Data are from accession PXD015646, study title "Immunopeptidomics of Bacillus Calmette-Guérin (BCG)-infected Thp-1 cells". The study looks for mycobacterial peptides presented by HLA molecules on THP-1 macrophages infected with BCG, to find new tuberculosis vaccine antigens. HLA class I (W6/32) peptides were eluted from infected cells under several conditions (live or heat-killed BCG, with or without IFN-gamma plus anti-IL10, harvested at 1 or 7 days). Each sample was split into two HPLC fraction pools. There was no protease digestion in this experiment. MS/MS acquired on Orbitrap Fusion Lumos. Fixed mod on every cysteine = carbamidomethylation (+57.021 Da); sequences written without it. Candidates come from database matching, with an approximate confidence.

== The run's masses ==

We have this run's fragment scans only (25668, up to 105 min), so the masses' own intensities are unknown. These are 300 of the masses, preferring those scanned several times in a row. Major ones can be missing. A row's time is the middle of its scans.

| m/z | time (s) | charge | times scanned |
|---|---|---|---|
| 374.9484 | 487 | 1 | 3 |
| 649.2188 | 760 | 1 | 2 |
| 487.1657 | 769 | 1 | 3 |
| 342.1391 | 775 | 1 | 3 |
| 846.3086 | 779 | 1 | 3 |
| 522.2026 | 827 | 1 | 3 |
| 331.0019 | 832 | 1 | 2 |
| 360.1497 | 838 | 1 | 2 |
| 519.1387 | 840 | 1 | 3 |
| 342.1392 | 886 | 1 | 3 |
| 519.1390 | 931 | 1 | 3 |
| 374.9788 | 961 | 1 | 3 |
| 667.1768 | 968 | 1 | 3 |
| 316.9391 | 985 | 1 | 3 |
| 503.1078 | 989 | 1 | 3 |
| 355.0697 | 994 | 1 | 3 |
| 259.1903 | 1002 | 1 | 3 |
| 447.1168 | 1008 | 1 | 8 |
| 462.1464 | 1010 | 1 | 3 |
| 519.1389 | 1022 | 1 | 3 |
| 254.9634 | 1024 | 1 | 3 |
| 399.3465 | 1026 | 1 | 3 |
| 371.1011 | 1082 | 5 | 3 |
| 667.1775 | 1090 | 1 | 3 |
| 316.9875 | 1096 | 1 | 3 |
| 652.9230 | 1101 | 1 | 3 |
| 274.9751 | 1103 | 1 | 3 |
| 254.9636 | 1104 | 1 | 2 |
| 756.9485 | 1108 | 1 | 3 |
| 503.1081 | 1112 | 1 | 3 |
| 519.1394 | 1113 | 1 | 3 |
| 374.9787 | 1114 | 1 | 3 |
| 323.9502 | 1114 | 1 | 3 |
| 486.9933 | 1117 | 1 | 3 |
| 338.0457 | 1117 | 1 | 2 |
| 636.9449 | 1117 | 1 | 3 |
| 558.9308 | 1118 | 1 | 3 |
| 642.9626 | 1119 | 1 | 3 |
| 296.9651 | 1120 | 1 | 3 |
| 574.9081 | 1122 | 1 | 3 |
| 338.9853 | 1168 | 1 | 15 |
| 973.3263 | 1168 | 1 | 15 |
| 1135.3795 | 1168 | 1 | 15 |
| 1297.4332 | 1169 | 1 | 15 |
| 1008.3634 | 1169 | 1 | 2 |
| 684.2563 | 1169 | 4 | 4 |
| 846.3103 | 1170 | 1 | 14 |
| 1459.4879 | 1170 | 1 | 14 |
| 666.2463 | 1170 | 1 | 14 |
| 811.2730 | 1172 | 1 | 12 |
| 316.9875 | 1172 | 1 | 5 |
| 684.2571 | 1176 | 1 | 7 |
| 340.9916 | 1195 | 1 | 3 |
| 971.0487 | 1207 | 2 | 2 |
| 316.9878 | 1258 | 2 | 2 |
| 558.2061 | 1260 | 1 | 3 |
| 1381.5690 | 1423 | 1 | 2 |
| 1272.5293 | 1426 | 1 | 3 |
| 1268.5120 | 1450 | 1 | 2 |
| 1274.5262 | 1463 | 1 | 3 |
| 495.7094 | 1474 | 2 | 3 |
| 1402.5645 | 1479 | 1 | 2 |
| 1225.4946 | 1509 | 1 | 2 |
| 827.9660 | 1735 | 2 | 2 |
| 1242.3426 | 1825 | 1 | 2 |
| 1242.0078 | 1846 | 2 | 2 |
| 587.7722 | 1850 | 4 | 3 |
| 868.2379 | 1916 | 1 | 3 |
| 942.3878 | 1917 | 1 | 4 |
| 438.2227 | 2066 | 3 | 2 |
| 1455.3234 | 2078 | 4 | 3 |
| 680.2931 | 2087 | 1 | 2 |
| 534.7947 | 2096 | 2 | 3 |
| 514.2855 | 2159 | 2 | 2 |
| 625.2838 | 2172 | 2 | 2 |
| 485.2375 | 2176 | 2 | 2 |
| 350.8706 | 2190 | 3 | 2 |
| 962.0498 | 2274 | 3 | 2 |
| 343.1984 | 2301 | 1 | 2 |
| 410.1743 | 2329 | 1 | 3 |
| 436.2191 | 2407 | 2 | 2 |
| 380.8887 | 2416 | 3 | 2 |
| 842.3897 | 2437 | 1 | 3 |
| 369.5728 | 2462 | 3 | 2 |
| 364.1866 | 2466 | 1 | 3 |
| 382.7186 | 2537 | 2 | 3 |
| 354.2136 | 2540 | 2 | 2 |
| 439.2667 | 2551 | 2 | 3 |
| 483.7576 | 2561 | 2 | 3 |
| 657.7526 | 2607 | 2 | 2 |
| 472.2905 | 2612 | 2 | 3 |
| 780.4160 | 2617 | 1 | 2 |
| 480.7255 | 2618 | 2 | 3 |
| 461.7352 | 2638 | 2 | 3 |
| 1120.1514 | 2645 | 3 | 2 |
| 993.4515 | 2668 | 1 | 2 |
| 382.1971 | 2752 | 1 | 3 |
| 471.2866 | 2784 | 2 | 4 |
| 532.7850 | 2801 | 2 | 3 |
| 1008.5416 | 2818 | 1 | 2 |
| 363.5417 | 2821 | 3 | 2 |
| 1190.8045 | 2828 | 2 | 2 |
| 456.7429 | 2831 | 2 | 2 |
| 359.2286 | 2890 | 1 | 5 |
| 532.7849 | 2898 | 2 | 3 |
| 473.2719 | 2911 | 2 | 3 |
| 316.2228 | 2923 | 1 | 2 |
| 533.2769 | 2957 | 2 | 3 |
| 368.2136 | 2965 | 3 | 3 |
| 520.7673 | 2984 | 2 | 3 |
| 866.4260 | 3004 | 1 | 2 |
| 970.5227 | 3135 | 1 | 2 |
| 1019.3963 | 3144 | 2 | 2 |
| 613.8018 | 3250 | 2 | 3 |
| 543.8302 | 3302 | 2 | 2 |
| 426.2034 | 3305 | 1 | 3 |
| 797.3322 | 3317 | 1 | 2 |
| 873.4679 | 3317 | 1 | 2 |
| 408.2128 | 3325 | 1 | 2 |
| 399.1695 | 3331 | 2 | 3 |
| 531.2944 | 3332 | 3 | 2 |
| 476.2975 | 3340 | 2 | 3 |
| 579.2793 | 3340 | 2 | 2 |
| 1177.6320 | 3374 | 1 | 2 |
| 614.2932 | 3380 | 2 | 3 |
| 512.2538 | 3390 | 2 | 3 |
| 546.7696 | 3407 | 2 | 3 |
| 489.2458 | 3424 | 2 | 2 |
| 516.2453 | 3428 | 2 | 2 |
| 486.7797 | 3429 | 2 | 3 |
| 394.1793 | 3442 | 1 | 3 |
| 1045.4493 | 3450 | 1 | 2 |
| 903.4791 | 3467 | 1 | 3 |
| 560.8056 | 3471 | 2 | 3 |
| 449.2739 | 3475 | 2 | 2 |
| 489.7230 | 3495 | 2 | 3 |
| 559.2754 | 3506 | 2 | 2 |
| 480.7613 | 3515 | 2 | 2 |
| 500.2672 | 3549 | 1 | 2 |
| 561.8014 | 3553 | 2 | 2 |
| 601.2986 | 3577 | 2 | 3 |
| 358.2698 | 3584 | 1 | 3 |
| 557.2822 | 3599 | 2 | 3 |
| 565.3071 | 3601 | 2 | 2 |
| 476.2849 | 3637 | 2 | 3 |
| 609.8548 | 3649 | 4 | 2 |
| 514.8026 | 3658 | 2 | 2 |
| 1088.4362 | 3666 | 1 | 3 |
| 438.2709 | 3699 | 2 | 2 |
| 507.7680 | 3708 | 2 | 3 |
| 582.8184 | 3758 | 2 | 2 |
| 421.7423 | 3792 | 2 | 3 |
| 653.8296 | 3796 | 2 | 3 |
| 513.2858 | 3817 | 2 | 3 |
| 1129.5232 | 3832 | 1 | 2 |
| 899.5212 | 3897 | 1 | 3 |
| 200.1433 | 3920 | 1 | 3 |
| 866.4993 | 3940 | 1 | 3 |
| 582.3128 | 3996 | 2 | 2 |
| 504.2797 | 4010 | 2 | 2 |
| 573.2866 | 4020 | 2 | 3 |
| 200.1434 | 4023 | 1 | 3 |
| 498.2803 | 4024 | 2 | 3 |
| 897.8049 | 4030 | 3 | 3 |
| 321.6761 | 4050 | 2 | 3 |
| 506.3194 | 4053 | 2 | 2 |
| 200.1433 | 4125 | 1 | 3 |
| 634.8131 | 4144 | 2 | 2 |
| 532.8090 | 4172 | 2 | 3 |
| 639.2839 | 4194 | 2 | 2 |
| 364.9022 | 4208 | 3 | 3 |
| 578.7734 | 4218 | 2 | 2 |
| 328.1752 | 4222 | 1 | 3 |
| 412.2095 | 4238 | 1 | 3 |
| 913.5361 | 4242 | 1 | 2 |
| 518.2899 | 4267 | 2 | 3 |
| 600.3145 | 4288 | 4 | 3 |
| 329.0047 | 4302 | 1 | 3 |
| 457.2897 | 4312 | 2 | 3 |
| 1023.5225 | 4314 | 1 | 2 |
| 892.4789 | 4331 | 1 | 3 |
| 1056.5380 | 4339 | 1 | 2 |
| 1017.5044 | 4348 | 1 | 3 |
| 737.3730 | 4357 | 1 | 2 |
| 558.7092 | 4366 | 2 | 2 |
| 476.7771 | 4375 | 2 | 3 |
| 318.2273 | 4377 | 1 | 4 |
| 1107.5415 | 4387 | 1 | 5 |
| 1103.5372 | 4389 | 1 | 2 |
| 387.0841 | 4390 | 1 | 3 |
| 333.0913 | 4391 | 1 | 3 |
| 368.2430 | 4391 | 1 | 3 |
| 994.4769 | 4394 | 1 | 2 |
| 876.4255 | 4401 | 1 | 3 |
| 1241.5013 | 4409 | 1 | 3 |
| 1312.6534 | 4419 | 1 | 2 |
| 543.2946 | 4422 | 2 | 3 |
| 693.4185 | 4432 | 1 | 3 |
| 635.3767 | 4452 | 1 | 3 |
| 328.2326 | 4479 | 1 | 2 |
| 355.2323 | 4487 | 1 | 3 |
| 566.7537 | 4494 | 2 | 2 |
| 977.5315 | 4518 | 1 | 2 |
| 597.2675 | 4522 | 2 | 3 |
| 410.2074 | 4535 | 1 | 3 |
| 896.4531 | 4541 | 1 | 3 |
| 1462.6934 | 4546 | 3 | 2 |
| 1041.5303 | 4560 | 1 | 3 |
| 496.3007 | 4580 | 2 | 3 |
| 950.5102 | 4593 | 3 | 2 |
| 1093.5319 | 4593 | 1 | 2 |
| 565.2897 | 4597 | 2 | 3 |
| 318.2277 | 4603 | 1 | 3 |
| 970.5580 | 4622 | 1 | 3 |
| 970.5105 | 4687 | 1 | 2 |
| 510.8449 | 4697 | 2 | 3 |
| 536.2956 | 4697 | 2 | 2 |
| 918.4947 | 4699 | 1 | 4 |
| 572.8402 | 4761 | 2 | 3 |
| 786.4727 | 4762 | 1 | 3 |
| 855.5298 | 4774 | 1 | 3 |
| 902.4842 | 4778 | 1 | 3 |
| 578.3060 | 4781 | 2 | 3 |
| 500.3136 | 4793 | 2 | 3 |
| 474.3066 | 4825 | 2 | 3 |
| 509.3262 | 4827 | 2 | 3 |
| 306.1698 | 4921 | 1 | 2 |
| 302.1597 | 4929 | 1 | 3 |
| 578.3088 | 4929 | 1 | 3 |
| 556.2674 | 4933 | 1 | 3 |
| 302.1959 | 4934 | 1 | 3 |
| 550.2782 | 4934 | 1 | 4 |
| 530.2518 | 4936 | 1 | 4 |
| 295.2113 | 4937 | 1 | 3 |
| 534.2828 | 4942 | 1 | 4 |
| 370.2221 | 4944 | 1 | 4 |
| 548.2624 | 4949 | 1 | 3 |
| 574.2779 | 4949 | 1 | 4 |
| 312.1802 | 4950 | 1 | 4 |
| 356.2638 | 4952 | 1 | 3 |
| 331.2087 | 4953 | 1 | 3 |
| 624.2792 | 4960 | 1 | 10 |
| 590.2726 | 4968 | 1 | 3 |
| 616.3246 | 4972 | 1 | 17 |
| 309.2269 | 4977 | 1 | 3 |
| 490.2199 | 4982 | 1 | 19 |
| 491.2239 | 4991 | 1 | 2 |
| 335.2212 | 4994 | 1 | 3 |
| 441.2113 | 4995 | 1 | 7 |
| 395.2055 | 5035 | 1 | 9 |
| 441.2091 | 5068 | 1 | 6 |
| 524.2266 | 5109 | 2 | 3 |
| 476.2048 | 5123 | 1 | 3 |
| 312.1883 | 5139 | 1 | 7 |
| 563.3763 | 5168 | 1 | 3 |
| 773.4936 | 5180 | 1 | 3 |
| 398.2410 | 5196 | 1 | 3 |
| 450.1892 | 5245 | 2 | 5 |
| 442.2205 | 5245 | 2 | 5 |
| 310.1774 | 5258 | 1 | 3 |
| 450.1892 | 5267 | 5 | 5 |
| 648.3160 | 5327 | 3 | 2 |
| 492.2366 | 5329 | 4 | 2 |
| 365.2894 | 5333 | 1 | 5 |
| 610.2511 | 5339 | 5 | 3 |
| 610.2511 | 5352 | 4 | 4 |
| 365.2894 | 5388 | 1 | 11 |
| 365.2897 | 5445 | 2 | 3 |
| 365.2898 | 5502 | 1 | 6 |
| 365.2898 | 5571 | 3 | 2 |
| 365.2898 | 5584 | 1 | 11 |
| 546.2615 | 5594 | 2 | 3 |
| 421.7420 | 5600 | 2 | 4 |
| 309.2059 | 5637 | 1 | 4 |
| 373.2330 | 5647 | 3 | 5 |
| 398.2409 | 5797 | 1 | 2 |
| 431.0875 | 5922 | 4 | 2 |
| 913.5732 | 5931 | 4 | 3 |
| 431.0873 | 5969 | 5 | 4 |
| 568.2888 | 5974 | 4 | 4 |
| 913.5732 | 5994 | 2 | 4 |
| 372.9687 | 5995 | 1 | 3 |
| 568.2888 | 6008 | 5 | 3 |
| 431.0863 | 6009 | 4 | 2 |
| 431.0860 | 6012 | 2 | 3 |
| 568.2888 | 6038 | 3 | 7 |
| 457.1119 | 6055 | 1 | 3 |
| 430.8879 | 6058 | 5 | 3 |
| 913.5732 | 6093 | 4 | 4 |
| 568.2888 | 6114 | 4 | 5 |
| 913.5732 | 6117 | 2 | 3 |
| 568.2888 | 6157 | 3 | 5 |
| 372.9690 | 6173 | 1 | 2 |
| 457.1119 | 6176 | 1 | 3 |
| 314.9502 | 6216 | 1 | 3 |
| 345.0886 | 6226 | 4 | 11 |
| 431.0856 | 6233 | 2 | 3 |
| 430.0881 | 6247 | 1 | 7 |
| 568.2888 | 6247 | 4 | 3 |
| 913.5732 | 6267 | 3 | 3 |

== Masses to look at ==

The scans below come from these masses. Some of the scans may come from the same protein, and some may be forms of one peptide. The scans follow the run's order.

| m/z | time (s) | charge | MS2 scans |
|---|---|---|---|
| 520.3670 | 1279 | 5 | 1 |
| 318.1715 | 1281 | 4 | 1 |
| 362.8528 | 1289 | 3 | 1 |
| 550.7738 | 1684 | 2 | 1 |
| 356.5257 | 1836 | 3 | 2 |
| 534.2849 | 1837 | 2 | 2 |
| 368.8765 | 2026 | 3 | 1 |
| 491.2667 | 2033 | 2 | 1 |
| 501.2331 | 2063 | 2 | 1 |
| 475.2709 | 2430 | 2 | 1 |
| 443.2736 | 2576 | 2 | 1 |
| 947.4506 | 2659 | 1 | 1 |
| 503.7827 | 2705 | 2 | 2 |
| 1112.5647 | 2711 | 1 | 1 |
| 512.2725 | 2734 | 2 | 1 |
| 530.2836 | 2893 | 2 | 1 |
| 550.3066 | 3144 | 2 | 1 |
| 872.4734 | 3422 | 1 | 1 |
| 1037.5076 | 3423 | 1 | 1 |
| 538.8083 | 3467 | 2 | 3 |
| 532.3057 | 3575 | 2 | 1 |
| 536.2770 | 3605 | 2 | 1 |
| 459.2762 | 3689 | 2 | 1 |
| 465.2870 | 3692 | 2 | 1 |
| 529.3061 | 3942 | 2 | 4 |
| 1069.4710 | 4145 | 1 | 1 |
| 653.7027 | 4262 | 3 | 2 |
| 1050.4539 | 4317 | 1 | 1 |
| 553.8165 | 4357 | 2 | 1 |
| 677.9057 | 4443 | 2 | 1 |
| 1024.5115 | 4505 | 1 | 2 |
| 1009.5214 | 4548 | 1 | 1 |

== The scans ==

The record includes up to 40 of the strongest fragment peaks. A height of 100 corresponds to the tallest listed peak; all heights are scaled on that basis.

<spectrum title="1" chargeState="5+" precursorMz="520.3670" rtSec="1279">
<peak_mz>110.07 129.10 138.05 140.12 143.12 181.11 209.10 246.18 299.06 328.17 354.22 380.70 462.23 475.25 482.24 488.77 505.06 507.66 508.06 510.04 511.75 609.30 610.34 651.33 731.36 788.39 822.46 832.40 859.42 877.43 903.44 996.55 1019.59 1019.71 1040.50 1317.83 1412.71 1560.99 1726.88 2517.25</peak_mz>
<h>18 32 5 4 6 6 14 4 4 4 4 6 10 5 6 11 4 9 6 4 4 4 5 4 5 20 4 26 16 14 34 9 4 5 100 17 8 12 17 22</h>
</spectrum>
Fragment matches: none
Match: not identified

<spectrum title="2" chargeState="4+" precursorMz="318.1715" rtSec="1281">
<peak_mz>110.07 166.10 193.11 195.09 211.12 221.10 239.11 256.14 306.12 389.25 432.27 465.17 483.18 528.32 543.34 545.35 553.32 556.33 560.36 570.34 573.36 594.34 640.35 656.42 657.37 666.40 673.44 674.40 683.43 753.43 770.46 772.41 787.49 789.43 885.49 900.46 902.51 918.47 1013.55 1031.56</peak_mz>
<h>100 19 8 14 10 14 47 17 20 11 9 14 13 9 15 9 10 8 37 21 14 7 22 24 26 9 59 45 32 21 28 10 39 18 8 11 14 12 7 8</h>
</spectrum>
Fragment matches: 389.25 y3 | 545.35 y4 | 673.44 y5 | 787.49 y6 | 902.51 y7 | 1031.56 y8 | 239.11 b2 | 483.18 b4 | 528.32 y4-17 | 656.42 y5-17 | 770.46 y6-17 | 885.49 y7-17 | 1013.55 y8-18 | 221.10 b2-18 | 465.17 b4-18 | 211.12 a2 | 110.07 immonium H
Match: HTEDNKRRTL
How sure: 99%

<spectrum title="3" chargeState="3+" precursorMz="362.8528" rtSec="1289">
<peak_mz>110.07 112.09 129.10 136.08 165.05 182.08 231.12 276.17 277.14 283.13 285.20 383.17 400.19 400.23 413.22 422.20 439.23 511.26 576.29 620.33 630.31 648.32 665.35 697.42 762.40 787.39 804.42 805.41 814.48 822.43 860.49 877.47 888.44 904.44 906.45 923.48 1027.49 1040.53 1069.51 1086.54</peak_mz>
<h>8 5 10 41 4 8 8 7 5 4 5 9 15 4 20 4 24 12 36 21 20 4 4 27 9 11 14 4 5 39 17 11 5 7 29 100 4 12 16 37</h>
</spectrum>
Fragment matches: 182.08 y1 | 283.13 y2 | 439.23 y3 | 576.29 y4 | 860.49 y6 | 383.17 b3 | 511.26 b4 | 648.32 b5 | 804.42 b6 | 422.20 y3-17 | 630.31 b5-18 | 787.39 b6-17 | 888.44 b7-17 | 620.33 a5 | 1086.54 parent | 400.23 internal DRK | 110.07 immonium H | 112.09 immonium R-17 | 136.08 immonium Y
Match: (-17.03)-QDRKHRTY
How sure: 99%

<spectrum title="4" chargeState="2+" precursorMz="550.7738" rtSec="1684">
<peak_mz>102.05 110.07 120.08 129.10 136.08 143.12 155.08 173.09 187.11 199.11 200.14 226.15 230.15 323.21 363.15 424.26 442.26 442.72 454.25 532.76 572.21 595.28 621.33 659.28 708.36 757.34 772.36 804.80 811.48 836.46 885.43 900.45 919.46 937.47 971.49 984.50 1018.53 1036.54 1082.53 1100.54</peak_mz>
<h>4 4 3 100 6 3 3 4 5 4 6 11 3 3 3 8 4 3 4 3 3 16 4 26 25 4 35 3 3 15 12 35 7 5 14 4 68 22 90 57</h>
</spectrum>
Fragment matches: 659.28 y5 | 772.36 y6 | 900.45 y7 | 971.49 y8 | 442.26 b4 | 919.46 b8 | 595.28 y5-64 | 708.36 y6-64 | 836.46 y7-64 | 424.26 b4-18 | 102.05 a1 | 173.09 a2 | 1100.54 parent | 136.08 immonium Y
Match: EAKLSRM(+15.99)SY
How sure: 99%

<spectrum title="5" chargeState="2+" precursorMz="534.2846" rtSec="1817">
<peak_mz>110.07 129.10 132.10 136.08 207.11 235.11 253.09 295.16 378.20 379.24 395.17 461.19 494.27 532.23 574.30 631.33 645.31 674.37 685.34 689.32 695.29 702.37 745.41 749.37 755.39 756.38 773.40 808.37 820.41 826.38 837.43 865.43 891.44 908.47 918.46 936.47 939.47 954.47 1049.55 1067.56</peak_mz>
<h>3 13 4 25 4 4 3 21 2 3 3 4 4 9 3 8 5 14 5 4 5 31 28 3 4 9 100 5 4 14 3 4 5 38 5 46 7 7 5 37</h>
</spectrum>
Fragment matches: 132.10 y1 | 295.16 y2 | 574.30 y5 | 689.32 y6 | 826.38 y7 | 939.47 y8 | 379.24 b3 | 494.27 b4 | 631.33 b5 | 702.37 b6 | 773.40 b7 | 936.47 b8 | 808.37 y7-18 | 685.34 b6-17 | 755.39 b7-18 | 756.38 b7-17 | 378.20 b7-18^2 | 918.46 b8-18 | 674.37 a6 | 745.41 a7 | 908.47 a8 | 1067.56 parent | 207.11 internal AY-28 | 235.11 internal AY | 253.09 internal HD | 395.17 internal DHAA | 461.19 internal HDHA | 110.07 immonium H | 136.08 immonium Y
Match: KLHDHAAYL
How sure: 99%

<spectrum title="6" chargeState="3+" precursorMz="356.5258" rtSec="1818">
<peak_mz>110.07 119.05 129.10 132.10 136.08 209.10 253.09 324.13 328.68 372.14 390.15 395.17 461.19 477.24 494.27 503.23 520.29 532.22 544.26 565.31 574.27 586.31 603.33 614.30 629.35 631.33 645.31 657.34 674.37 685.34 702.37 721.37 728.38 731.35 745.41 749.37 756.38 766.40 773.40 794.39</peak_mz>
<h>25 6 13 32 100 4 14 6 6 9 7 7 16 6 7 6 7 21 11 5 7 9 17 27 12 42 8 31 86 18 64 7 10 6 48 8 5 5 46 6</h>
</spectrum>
The same neutral mass as scan 5, at another charge and at about the same time. Shared peaks include that scan's b4, b5, b6, b7 and y1.
Fragment matches: 132.10 y1 | 494.27 b4 | 631.33 b5 | 702.37 b6 | 773.40 b7 | 477.24 b4-17 | 614.30 b5-17 | 685.34 b6-17 | 756.38 b7-17 | 603.33 a5 | 674.37 a6 | 745.41 a7 | 209.10 internal HA | 253.09 internal HD | 324.13 internal DHA | 390.15 internal HDH | 395.17 internal DHAA | 461.19 internal HDHA | 110.07 immonium H | 136.08 immonium Y
Match: KLHDHAAYL
How sure: 99%

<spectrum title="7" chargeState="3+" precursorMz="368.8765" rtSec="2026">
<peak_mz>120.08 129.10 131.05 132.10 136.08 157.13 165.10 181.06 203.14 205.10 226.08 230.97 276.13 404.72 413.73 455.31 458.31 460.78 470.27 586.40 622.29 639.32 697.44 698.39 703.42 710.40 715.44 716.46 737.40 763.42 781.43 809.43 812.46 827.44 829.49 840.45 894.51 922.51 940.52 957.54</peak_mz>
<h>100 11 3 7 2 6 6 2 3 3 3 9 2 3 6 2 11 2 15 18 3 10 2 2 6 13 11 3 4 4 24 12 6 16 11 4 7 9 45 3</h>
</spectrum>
Fragment matches: 132.10 y1 | 203.14 y2 | 458.31 y4 | 586.40 y5 | 715.44 y6 | 829.49 y7 | 957.54 y8 | 276.13 b2 | 697.44 y6-18 | 812.46 y7-17 | 940.52 y8-17 | 470.27 y8-18^2 | 455.31 internal KRVA | 120.08 immonium F
Match: FQNEKRVAL
How sure: 99%

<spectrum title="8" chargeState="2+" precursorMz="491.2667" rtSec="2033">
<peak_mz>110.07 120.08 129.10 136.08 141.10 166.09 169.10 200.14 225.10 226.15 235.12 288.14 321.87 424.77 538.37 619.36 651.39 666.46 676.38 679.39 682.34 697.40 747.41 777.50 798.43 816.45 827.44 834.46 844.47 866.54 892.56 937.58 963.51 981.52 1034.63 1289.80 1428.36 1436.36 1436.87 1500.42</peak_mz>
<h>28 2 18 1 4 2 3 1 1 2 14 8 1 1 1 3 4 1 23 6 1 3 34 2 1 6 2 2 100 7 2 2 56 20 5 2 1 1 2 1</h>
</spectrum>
Fragment matches: 166.09 y1 | 619.36 y5 | 676.38 y6 | 747.41 y7 | 844.47 y8 | 235.12 b2 | 816.45 b8 | 827.44 y8-17 | 288.14 b3-18 | 798.43 b8-18 | 981.52 parent | 141.10 internal PA-28 | 169.10 internal PA | 110.07 immonium H | 120.08 immonium F
Match: HPAGPRTVF
How sure: 99%

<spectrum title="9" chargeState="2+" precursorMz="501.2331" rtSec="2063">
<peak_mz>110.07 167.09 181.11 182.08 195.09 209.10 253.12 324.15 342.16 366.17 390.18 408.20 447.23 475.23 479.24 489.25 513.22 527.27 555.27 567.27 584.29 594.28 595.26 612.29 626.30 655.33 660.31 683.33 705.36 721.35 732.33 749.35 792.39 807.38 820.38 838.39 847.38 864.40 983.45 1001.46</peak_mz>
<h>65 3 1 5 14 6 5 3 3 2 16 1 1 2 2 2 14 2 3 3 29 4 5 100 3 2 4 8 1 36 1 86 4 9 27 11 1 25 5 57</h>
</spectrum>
Fragment matches: 182.08 y1 | 253.12 y2 | 390.18 y3 | 489.25 y4 | 660.31 y6 | 807.38 y7 | 864.40 y8 | 195.09 b2 | 342.16 b3 | 513.22 b5 | 612.29 b6 | 749.35 b7 | 820.38 b8 | 847.38 y8-17 | 324.15 b3-18 | 594.28 b6-18 | 595.26 b6-17 | 366.17 b7-18^2 | 167.09 a2 | 584.29 a6 | 721.35 a7 | 792.39 a8 | 1001.46 parent | 181.11 internal HA-28 | 209.10 internal HA | 408.20 internal GNVH | 110.07 immonium H
Match: HGFGNVHAY
How sure: 99%

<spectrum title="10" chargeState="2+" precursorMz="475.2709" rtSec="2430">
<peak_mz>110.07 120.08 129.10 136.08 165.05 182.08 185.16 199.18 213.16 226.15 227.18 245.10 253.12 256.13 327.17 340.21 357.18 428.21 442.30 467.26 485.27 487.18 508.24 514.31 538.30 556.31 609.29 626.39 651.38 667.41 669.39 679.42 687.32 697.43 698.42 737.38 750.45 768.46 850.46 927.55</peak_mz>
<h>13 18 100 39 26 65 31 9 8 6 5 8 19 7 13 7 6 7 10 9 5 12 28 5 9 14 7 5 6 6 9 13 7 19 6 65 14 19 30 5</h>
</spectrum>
Fragment matches: 182.08 y1 | 253.12 y2 | 508.24 y5 | 609.29 y6 | 737.38 y7 | 850.46 y8 | 213.16 b2 | 442.30 b4 | 626.39 b6 | 697.43 b7 | 768.46 b8 | 679.42 b7-18 | 340.21 b7-18^2 | 750.45 b8-18 | 185.16 a2 | 256.13 internal PSA | 327.17 internal PSAA | 357.18 internal TPSA | 136.08 immonium Y
Match: VLKTPSAAY
How sure: 99%

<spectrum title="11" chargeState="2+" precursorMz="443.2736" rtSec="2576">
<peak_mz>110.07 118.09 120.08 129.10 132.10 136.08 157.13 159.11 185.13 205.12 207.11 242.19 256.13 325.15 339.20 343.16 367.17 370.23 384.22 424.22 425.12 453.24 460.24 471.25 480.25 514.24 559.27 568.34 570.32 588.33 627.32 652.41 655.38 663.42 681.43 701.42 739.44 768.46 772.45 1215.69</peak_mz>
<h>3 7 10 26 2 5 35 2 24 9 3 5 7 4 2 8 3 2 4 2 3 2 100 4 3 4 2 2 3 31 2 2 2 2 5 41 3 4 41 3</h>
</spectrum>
Fragment matches: 118.09 y1 | 205.12 y2 | 460.24 y5 | 588.33 y6 | 701.42 y7 | 772.45 y8 | 185.13 b2 | 681.43 b7 | 768.46 b8 | 570.32 y6-18 | 663.42 b7-18 | 157.13 a2 | 242.19 internal IK | 256.13 internal PGT | 343.16 internal PGTS | 384.22 internal KPGT
Match: LAIKPGTSV
How sure: 99%

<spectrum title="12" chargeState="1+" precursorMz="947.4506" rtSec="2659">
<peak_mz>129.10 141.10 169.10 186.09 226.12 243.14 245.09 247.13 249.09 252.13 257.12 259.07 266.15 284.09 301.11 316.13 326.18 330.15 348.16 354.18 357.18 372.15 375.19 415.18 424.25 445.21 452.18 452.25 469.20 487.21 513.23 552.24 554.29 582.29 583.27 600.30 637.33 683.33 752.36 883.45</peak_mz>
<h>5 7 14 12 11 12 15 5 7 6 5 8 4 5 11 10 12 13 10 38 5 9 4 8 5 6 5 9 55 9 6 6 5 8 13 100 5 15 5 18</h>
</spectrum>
Fragment matches: 247.13 y2 | 375.19 y3 | 600.30 y6 | 348.16 b3 | 445.21 b4 | 357.18 y3-18 | 415.18 y4-17 | 582.29 y6-18 | 583.27 y6-17 | 683.33 y7-64 | 452.25 b5-64 | 637.33 b7-64 | 752.36 b8-64 | 883.45 parent-64 | 226.12 internal PAG | 257.12 internal AGQ | 301.11 internal GQD | 316.13 internal M(+15.99)PA | 354.18 internal PAGQ | 372.15 internal AGQD | 469.20 internal PAGQD
Match: VTM(+15.99)PAGQDL
How sure: 99%

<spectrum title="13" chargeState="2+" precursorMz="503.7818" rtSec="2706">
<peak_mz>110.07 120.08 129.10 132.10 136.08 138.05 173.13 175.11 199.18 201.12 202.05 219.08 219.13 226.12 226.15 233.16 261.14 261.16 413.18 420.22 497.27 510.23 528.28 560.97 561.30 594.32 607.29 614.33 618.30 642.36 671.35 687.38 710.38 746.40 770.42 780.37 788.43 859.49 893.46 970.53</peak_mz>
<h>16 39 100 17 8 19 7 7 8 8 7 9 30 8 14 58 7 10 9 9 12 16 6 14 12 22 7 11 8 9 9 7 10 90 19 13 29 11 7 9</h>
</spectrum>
Fragment matches: 132.10 y1 | 219.13 y2 | 618.30 y6 | 746.40 y7 | 859.49 y8 | 261.16 b2 | 687.38 b6 | 788.43 b7 | 201.12 y2-18 | 770.42 b7-18 | 233.16 a2 | 120.08 immonium F
Match: FIKNPSTSL
How sure: 99%

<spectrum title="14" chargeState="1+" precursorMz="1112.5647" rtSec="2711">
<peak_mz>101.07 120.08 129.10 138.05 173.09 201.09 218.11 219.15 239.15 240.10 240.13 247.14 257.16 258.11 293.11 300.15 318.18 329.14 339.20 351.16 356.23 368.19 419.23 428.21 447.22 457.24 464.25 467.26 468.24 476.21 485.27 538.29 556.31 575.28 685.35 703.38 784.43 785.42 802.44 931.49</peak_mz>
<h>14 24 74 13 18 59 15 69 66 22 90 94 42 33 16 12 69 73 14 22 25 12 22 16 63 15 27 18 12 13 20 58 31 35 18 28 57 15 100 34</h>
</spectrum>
Fragment matches: 538.29 y4 | 247.14 b2 | 318.18 b3 | 447.22 b4 | 575.28 b5 | 703.38 b6 | 802.44 b7 | 931.49 b8 | 293.11 y2-18 | 784.43 b7-18 | 785.42 b7-17 | 219.15 a2 | 419.23 a4 | 173.09 internal AE-28 | 201.09 internal AE | 240.10 internal EQ-18 | 257.16 internal QK | 258.11 internal EQ | 300.15 internal VAE | 329.14 internal AEQ | 356.23 internal QKV | 428.21 internal VAEQ | 457.24 internal AEQK | 485.27 internal EQKV | 101.07 immonium Q | 120.08 immonium F
Match: FVAEQKVEY
How sure: 99%

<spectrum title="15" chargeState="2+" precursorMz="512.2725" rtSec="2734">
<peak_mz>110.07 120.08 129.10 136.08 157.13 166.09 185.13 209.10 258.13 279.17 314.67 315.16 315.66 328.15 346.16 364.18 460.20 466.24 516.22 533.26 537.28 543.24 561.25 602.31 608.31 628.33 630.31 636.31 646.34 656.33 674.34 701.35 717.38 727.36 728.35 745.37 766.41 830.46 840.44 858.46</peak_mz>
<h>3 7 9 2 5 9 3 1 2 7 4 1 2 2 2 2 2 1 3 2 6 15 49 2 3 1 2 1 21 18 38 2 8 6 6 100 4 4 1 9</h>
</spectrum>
Fragment matches: 166.09 y1 | 279.17 y2 | 209.10 b2 | 346.16 b3 | 460.20 b4 | 561.25 b5 | 674.34 b6 | 745.37 b7 | 858.46 b8 | 328.15 b3-18 | 543.24 b5-18 | 656.33 b6-18 | 727.36 b7-18 | 728.35 b7-17 | 364.18 b7-18^2 | 840.44 b8-18 | 646.34 a6 | 717.38 a7 | 830.46 a8 | 157.13 internal IA-28 | 185.13 internal IA | 466.24 internal HNTI | 110.07 immonium H | 120.08 immonium F
Match: HAHNTIAIF
How sure: 99%

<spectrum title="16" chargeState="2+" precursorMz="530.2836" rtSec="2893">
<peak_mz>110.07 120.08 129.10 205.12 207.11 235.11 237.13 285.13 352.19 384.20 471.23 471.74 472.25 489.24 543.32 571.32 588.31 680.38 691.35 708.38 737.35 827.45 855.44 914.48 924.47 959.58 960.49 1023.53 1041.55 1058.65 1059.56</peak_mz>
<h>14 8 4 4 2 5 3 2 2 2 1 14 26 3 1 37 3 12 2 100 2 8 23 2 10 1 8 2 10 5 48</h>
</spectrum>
Fragment matches: 205.12 y2 | 352.19 y3 | 489.24 y4 | 588.31 y5 | 472.25 b4 | 571.32 b5 | 708.38 b6 | 855.44 b7 | 471.74 b8^2 | 471.23 y4-18 | 691.35 b6-17 | 924.47 b8-18 | 543.32 a5 | 680.38 a6 | 827.45 a7 | 1059.56 parent | 207.11 internal FS-28 | 235.11 internal FS | 237.13 internal VH | 285.13 internal HF | 384.20 internal VHF | 110.07 immonium H | 120.08 immonium F
Match: RISDVHFSV
How sure: 99%

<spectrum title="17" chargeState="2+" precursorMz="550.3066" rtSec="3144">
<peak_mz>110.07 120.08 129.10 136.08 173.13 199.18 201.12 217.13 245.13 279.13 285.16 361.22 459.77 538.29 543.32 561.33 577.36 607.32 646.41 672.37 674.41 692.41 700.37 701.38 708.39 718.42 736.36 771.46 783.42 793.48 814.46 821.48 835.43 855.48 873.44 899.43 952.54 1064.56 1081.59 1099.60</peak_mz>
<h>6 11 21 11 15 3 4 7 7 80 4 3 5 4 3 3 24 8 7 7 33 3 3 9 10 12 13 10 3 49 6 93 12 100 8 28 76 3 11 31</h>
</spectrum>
Fragment matches: 279.13 y2 | 718.42 y6 | 855.48 y7 | 952.54 y8 | 245.13 b2 | 538.29 b4 | 708.39 b6 | 821.48 b7 | 459.77 b8^2 | 217.13 a2 | 793.48 a7 | 1099.60 parent | 561.33 internal PHRLG | 674.41 internal PHRLGL | 110.07 immonium H | 120.08 immonium F | 136.08 immonium Y
Match: FPHRLGLPY
How sure: 99%
Probably mixed in: SLYEM(+15.99)VSRV/2 at m/z 550.28, with 201.12 b2 | 361.22 y3 | 607.32 y5 | 736.36 y6 | 899.43 y7

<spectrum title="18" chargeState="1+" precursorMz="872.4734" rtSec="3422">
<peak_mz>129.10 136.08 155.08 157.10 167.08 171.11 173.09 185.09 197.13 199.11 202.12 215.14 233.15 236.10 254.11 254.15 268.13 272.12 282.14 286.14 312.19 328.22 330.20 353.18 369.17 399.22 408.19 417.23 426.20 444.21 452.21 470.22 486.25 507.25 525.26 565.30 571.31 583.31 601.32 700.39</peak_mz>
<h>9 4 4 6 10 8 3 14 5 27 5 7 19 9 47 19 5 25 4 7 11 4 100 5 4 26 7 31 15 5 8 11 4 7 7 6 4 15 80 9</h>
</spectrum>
Fragment matches: 233.15 y2 | 330.20 y3 | 417.23 y4 | 601.32 y6 | 700.39 y7 | 173.09 b2 | 215.14 y2-18 | 312.19 y3-18 | 399.22 y4-18 | 486.25 y5-18 | 583.31 y6-18 | 525.26 b6-18 | 157.10 internal PS-28 | 167.08 internal PS-18 | 171.11 internal PT-28 | 185.09 internal PS | 197.13 internal VP | 199.11 internal PT | 254.11 internal PSS-18 | 268.13 internal SPT-18 | 272.12 internal PSS | 286.14 internal SPT | 369.17 internal PSSP | 470.22 internal PSSPT
Match: ATVPSSPTL
How sure: 99%

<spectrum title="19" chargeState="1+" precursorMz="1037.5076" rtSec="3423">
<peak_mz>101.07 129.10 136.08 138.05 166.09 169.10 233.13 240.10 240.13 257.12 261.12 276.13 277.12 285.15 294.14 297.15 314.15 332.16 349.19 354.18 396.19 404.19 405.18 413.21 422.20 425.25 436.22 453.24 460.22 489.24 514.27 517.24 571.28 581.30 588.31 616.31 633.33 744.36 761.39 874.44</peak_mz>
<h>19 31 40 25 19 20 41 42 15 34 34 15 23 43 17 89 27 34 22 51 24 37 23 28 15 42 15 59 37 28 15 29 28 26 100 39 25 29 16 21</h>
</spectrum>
Fragment matches: 166.09 y1 | 294.14 y2 | 422.20 y3 | 874.44 y8 | 261.12 b2 | 332.16 b3 | 460.22 b4 | 517.24 b5 | 616.31 b6 | 744.36 b7 | 276.13 y2-18 | 404.19 y3-18 | 233.13 a2 | 489.24 a5 | 588.31 a6 | 257.12 internal AQG | 285.15 internal QGV | 297.15 internal PAQ | 354.18 internal PAQG | 413.21 internal QGVQ | 453.24 internal PAQGV | 581.30 internal PAQGVQ | 101.07 immonium Q | 136.08 immonium Y
Match: YPAQGVQQF
How sure: 99%

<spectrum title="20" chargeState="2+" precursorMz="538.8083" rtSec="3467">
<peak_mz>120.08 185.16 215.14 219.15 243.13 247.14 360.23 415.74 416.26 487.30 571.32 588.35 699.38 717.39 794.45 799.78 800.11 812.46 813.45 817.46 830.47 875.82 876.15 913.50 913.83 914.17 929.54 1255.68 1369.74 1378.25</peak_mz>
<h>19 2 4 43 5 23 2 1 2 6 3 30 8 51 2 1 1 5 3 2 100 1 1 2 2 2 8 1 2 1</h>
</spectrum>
Fragment matches: 416.26 y3 | 487.30 y4 | 588.35 y5 | 717.39 y6 | 830.47 y7 | 415.74 y7^2 | 929.54 y8 | 247.14 b2 | 360.23 b3 | 817.46 b7 | 243.13 y2-17 | 571.32 y5-17 | 699.38 y6-18 | 812.46 y7-18 | 813.45 y7-17 | 219.15 a2 | 120.08 immonium F
Match: FVIETARQL
How sure: 99%

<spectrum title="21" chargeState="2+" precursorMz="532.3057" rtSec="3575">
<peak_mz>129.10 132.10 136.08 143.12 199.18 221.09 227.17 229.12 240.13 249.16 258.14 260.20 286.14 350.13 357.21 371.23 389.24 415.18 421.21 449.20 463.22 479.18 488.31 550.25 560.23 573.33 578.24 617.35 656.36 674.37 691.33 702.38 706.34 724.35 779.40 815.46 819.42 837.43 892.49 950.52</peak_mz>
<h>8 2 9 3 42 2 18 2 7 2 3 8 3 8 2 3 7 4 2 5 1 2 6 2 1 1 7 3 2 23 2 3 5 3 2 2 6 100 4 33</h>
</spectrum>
Fragment matches: 132.10 y1 | 260.20 y2 | 389.24 y3 | 488.31 y4 | 617.35 y5 | 674.37 y6 | 837.43 y7 | 950.52 y8 | 227.17 b2 | 371.23 y3-18 | 656.36 y6-18 | 819.42 y7-18 | 199.18 a2 | 221.09 internal YG | 229.12 internal EV | 240.13 internal EK-18 | 258.14 internal EK | 286.14 internal GEV | 350.13 internal YGE | 357.21 internal VEK | 415.18 internal GEVE | 449.20 internal YGEV | 463.22 internal LYGE | 136.08 immonium Y
Match: ILYGEVEKL
How sure: 99%

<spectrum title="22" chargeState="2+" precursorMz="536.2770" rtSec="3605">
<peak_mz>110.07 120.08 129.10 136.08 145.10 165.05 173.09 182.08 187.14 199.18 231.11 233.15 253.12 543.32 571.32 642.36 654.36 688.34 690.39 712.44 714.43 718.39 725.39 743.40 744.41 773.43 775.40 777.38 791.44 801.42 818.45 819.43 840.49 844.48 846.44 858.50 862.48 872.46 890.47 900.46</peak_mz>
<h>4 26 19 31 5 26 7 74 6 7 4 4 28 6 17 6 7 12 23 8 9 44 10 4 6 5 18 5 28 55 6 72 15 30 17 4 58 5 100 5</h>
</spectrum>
Fragment matches: 182.08 y1 | 253.12 y2 | 571.32 b5 | 718.39 b6 | 819.43 b7 | 890.47 b8 | 801.42 b7-18 | 872.46 b8-18 | 543.32 a5 | 690.39 a6 | 791.44 a7 | 862.48 a8 | 145.10 internal TA-28 | 173.09 internal TA | 120.08 immonium F | 136.08 immonium Y
Match: LDRSVFTAY
How sure: 99%

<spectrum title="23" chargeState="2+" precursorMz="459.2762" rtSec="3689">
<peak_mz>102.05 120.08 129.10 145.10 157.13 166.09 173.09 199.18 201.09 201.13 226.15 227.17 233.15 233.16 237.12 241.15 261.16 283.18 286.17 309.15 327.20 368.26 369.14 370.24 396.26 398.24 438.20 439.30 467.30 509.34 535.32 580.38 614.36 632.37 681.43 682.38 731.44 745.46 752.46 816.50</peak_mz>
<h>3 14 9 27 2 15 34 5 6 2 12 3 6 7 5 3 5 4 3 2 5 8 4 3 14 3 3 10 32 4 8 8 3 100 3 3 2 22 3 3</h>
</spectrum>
Fragment matches: 166.09 y1 | 237.12 y2 | 535.32 y5 | 632.37 y6 | 745.46 y7 | 816.50 y8 | 173.09 b2 | 286.17 b3 | 681.43 b7 | 752.46 b8 | 145.10 a2 | 226.15 internal PK | 283.18 internal PKG | 370.24 internal KGLA | 396.26 internal IPKG | 467.30 internal PKGLA | 120.08 immonium F
Match: TAIPKGLAF
How sure: 99%

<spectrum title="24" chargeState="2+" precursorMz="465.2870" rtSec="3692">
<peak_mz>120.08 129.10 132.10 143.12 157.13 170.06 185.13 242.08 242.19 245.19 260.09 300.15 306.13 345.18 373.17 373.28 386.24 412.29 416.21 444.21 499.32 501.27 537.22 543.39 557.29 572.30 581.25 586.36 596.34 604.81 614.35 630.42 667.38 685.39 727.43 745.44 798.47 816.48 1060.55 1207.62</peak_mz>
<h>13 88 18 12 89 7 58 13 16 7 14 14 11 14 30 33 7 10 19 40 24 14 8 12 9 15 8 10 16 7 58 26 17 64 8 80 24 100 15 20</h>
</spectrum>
Fragment matches: 132.10 y1 | 245.19 y2 | 373.28 y3 | 543.39 y5 | 630.42 y6 | 745.44 y7 | 816.48 y8 | 185.13 b2 | 300.15 b3 | 444.21 b5 | 557.29 b6 | 685.39 b7 | 798.47 b8 | 727.43 y7-18 | 667.38 b7-18 | 157.13 a2 | 416.21 a5 | 242.08 internal DSG-18 | 242.19 internal LK | 260.09 internal DSG | 373.17 internal DSGL | 386.24 internal SGLK | 412.29 internal GLKI
Match: IADSGLKIL
How sure: 99%

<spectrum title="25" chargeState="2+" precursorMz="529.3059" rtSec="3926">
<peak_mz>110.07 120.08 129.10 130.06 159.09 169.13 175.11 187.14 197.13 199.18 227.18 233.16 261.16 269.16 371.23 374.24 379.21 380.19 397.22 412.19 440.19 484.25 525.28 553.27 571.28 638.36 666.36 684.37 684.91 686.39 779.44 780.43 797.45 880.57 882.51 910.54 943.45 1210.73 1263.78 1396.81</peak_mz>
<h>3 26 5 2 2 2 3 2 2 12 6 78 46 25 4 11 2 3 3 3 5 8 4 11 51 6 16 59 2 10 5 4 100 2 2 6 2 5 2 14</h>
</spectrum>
Fragment matches: 269.16 y2 | 397.22 y3 | 484.25 y4 | 571.28 y5 | 684.37 y6 | 797.45 y7 | 910.54 y8 | 261.16 b2 | 374.24 b3 | 379.21 y3-18 | 380.19 y3-17 | 553.27 y5-18 | 666.36 y6-18 | 779.44 y7-18 | 233.16 a2 | 199.18 internal II-28 | 227.18 internal II | 440.19 internal SSQH | 110.07 immonium H | 120.08 immonium F
Match: FIIISSQHL
How sure: 99%

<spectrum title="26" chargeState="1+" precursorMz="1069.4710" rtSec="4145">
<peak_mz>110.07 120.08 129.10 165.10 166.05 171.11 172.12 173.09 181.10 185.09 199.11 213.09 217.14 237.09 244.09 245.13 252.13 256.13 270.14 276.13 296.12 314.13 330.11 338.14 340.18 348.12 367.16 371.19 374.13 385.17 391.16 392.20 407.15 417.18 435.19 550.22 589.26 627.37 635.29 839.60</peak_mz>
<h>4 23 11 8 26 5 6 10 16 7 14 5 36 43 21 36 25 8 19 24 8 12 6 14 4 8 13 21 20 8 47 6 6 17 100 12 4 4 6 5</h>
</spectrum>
Fragment matches: 166.05 y1 | 237.09 y2 | 338.14 y3 | 435.19 y4 | 550.22 y5 | 245.13 b2 | 392.20 b3 | 635.29 b5 | 173.09 y2-64 | 371.19 y4-64 | 417.18 y4-18 | 217.14 a2 | 171.11 internal PT-28 | 181.10 internal PT-18 | 185.09 internal DP-28 | 199.11 internal PT | 213.09 internal DP | 244.09 internal QD | 252.13 internal PTA-18 | 270.14 internal PTA | 276.13 internal FQ | 296.12 internal DPT-18 | 314.13 internal DPT | 385.17 internal DPTA | 391.16 internal FQD | 120.08 immonium F
Match: MIFQDPTAM(+15.99)
How sure: 99%

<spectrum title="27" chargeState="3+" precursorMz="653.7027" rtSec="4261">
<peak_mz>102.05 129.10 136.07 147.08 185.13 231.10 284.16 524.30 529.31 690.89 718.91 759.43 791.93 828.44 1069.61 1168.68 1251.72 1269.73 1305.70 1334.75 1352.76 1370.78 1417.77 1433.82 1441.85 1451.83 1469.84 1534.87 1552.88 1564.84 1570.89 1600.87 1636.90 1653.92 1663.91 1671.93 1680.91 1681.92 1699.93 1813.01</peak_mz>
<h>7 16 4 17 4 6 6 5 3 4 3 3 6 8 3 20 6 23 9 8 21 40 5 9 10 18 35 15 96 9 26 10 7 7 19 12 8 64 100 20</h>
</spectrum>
Fragment matches: 147.08 y2 | 529.31 b4 | 828.44 b7 | 1069.61 b9 | 1168.68 b10 | 1269.73 b11 | 1370.78 b12 | 1469.84 b13 | 1570.89 b14 | 1699.93 b15 | 1813.01 b16 | 1251.72 b11-18 | 1352.76 b12-18 | 1451.83 b13-18 | 1552.88 b14-18 | 1681.92 b15-18 | 1441.85 a13 | 1671.93 a15 | 185.13 internal IA | 231.10 internal TE | 102.05 immonium E
Match: KTLWNGQKLVTTVTEIAG
How sure: 99%

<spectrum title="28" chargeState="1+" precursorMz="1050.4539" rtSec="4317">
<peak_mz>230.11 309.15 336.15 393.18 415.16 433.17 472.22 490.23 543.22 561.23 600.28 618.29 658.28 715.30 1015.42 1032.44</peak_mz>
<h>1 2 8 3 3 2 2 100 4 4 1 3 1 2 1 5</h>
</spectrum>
Fragment matches: 336.15 y3 | 393.18 y4 | 490.23 y5 | 618.29 y6 | 433.17 b4 | 561.23 b5 | 658.28 b6 | 715.30 b7 | 543.22 b5-18 | 1032.44 parent-18 | 230.11 internal TQ | 309.15 internal PGPG
Match: (-17.03)-QGYTQPGPGY
How sure: 90%

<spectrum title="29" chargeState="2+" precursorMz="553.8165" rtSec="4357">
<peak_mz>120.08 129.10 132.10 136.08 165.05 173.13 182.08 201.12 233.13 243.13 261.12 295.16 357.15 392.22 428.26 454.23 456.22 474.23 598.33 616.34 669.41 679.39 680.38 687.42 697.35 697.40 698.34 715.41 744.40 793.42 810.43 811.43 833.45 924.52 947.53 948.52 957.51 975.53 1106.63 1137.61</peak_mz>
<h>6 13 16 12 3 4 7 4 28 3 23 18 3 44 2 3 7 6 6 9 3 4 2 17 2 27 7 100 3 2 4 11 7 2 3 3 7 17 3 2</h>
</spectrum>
Fragment matches: 132.10 y1 | 295.16 y2 | 392.22 y3 | 428.26 b3 | 616.34 b5 | 715.41 b6 | 975.53 b8 | 598.33 b5-18 | 697.40 b6-18 | 957.51 b8-18 | 687.42 a6 | 947.53 a8 | 1106.63 parent | 233.13 internal PY-28 | 261.12 internal PY | 474.23 internal WTSV | 136.08 immonium Y
Match: KIWTSVPYL
How sure: 99%

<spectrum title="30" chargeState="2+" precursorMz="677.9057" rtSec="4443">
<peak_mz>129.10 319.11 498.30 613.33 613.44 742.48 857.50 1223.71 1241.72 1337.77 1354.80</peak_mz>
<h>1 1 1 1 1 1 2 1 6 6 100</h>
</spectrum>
Fragment matches: 613.44 y5 | 742.48 y6 | 857.50 y7 | 498.30 b4 | 613.33 b5 | 1223.71 b10 | 1354.80 parent
Match: RLIDDEVRILI
How sure: 90%

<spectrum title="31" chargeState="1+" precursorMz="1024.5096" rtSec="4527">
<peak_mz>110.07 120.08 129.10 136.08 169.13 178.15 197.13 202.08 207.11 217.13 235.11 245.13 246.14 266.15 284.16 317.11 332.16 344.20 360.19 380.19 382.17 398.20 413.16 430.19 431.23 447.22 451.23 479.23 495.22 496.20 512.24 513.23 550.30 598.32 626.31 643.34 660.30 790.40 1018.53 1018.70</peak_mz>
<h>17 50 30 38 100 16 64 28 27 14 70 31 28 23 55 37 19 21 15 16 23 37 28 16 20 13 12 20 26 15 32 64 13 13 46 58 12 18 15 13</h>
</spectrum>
Fragment matches: 246.14 y2 | 360.19 y3 | 447.22 y4 | 643.34 y6 | 790.40 y7 | 235.11 b2 | 382.17 b3 | 479.23 b4 | 430.19 y4-17 | 626.31 y6-17 | 207.11 a2 | 451.23 a4 | 266.15 internal PVS-18 | 284.16 internal PVS | 344.20 internal FPV | 398.20 internal PVSN | 431.23 internal FPVS | 512.24 internal PVSNN | 120.08 immonium F | 136.08 immonium Y
Match: YAFPVSNNL
How sure: 99%

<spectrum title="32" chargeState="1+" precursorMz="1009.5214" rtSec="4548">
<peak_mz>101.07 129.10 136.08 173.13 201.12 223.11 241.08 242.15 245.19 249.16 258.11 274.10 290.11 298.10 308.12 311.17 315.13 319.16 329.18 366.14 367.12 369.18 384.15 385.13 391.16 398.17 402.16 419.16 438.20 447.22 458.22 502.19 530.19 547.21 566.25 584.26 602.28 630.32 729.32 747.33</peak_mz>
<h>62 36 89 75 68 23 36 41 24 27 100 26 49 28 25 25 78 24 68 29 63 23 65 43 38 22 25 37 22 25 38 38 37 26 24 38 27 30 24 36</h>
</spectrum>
Fragment matches: 245.19 y2 | 201.12 b2 | 329.18 b3 | 458.22 b4 | 602.28 b6 | 584.26 b6-18 | 747.33 b7-18 | 173.13 a2 | 274.10 internal EGS | 290.11 internal GSY-18 | 308.12 internal GSY | 315.13 internal QEG | 402.16 internal QEGS | 101.07 immonium Q | 136.08 immonium Y
Match: SLQEGSYLL
How sure: 95%

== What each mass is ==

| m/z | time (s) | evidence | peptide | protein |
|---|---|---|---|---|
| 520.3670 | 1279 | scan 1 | no label | - |
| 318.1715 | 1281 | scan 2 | HTEDNKRRTL | NFYC |
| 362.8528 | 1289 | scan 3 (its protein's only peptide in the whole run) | (-17.03)-QDRKHRTY | NUDT4 (or a close relative) (rests on one peptide) |
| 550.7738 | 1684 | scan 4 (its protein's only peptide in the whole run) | EAKLSRM(+15.99)SY | SLC35F5 (rests on one peptide) |
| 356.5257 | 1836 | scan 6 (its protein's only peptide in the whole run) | KLHDHAAYL | STAG3L1 (rests on one peptide) |
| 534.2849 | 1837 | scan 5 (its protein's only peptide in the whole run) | KLHDHAAYL | STAG3L1 (rests on one peptide) |
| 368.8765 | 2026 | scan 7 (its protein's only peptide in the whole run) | FQNEKRVAL | NNT (rests on one peptide) |
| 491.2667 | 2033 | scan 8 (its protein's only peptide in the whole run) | HPAGPRTVF | MPC2 (rests on one peptide) |
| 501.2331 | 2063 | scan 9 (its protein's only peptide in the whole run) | HGFGNVHAY | CDCA7 (rests on one peptide) |
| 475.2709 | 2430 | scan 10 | VLKTPSAAY | GSN |
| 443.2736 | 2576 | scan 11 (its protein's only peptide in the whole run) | LAIKPGTSV | RPE (or a close relative) (rests on one peptide) |
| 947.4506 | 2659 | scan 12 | VTM(+15.99)PAGQDL | NFYC |
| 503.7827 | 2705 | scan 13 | FIKNPSTSL | HSD17B11 |
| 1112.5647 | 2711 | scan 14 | FVAEQKVEY | EIF4G1 |
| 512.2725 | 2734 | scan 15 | HAHNTIAIF | IKBKE |
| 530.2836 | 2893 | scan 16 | RISDVHFSV | CBX6 |
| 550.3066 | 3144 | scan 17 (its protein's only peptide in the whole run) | FPHRLGLPY | REXO1 (rests on one peptide) |
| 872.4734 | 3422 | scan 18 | ATVPSSPTL | RIMBP3 (or a close relative) |
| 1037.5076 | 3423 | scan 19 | YPAQGVQQF | EIF4G1 |
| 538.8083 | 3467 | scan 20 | FVIETARQL | IRF2BP2 (or a close relative) |
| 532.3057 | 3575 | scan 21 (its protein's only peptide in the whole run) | ILYGEVEKL | MAT2B (rests on one peptide) |
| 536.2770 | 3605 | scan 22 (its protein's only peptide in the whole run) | LDRSVFTAY | FAM111B (rests on one peptide) |
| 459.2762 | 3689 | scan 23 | TAIPKGLAF | IKBKE |
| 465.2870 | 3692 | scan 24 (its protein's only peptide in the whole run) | IADSGLKIL | SUCLA2 (rests on one peptide) |
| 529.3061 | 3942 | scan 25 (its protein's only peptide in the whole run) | FIIISSQHL | ORC3 (rests on one peptide) |
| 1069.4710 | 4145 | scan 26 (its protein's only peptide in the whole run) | MIFQDPTAM(+15.99) | YEATS4 (rests on one peptide) |
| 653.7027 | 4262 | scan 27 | KTLWNGQKLVTTVTEIAG | CAP1 |
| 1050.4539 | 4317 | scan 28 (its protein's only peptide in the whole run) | (-17.03)-QGYTQPGPGY | TFG (rests on one peptide) |
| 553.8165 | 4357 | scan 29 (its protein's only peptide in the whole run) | KIWTSVPYL | PCSK7 (rests on one peptide) |
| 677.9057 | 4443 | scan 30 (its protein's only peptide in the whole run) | RLIDDEVRILI | AFG3L2 (rests on one peptide) |
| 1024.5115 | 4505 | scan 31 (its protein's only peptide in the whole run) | YAFPVSNNL | MTMR2 (rests on one peptide) |
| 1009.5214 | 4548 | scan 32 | SLQEGSYLL | ICE2 |

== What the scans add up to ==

- Scans 2 and 12: 2 peptides of Nuclear transcription factor Y subunit gamma (NFYC, Q13952, Homo sapiens). These scans cover residues 87-96 and 427-435 of its 458 residues.
- Scans 14 and 19: 2 peptides of Eukaryotic translation initiation factor 4 gamma 1 (EIF4G1, Q04637, Homo sapiens). These scans cover residues 146-154 and 1416-1424 of its 1599 residues.
- Scans 15 and 23: 2 peptides of Inhibitor of nuclear factor kappa-B kinase subunit epsilon (IKBKE, Q14164, Homo sapiens). These scans cover residues 327-335 and 384-392 of its 716 residues.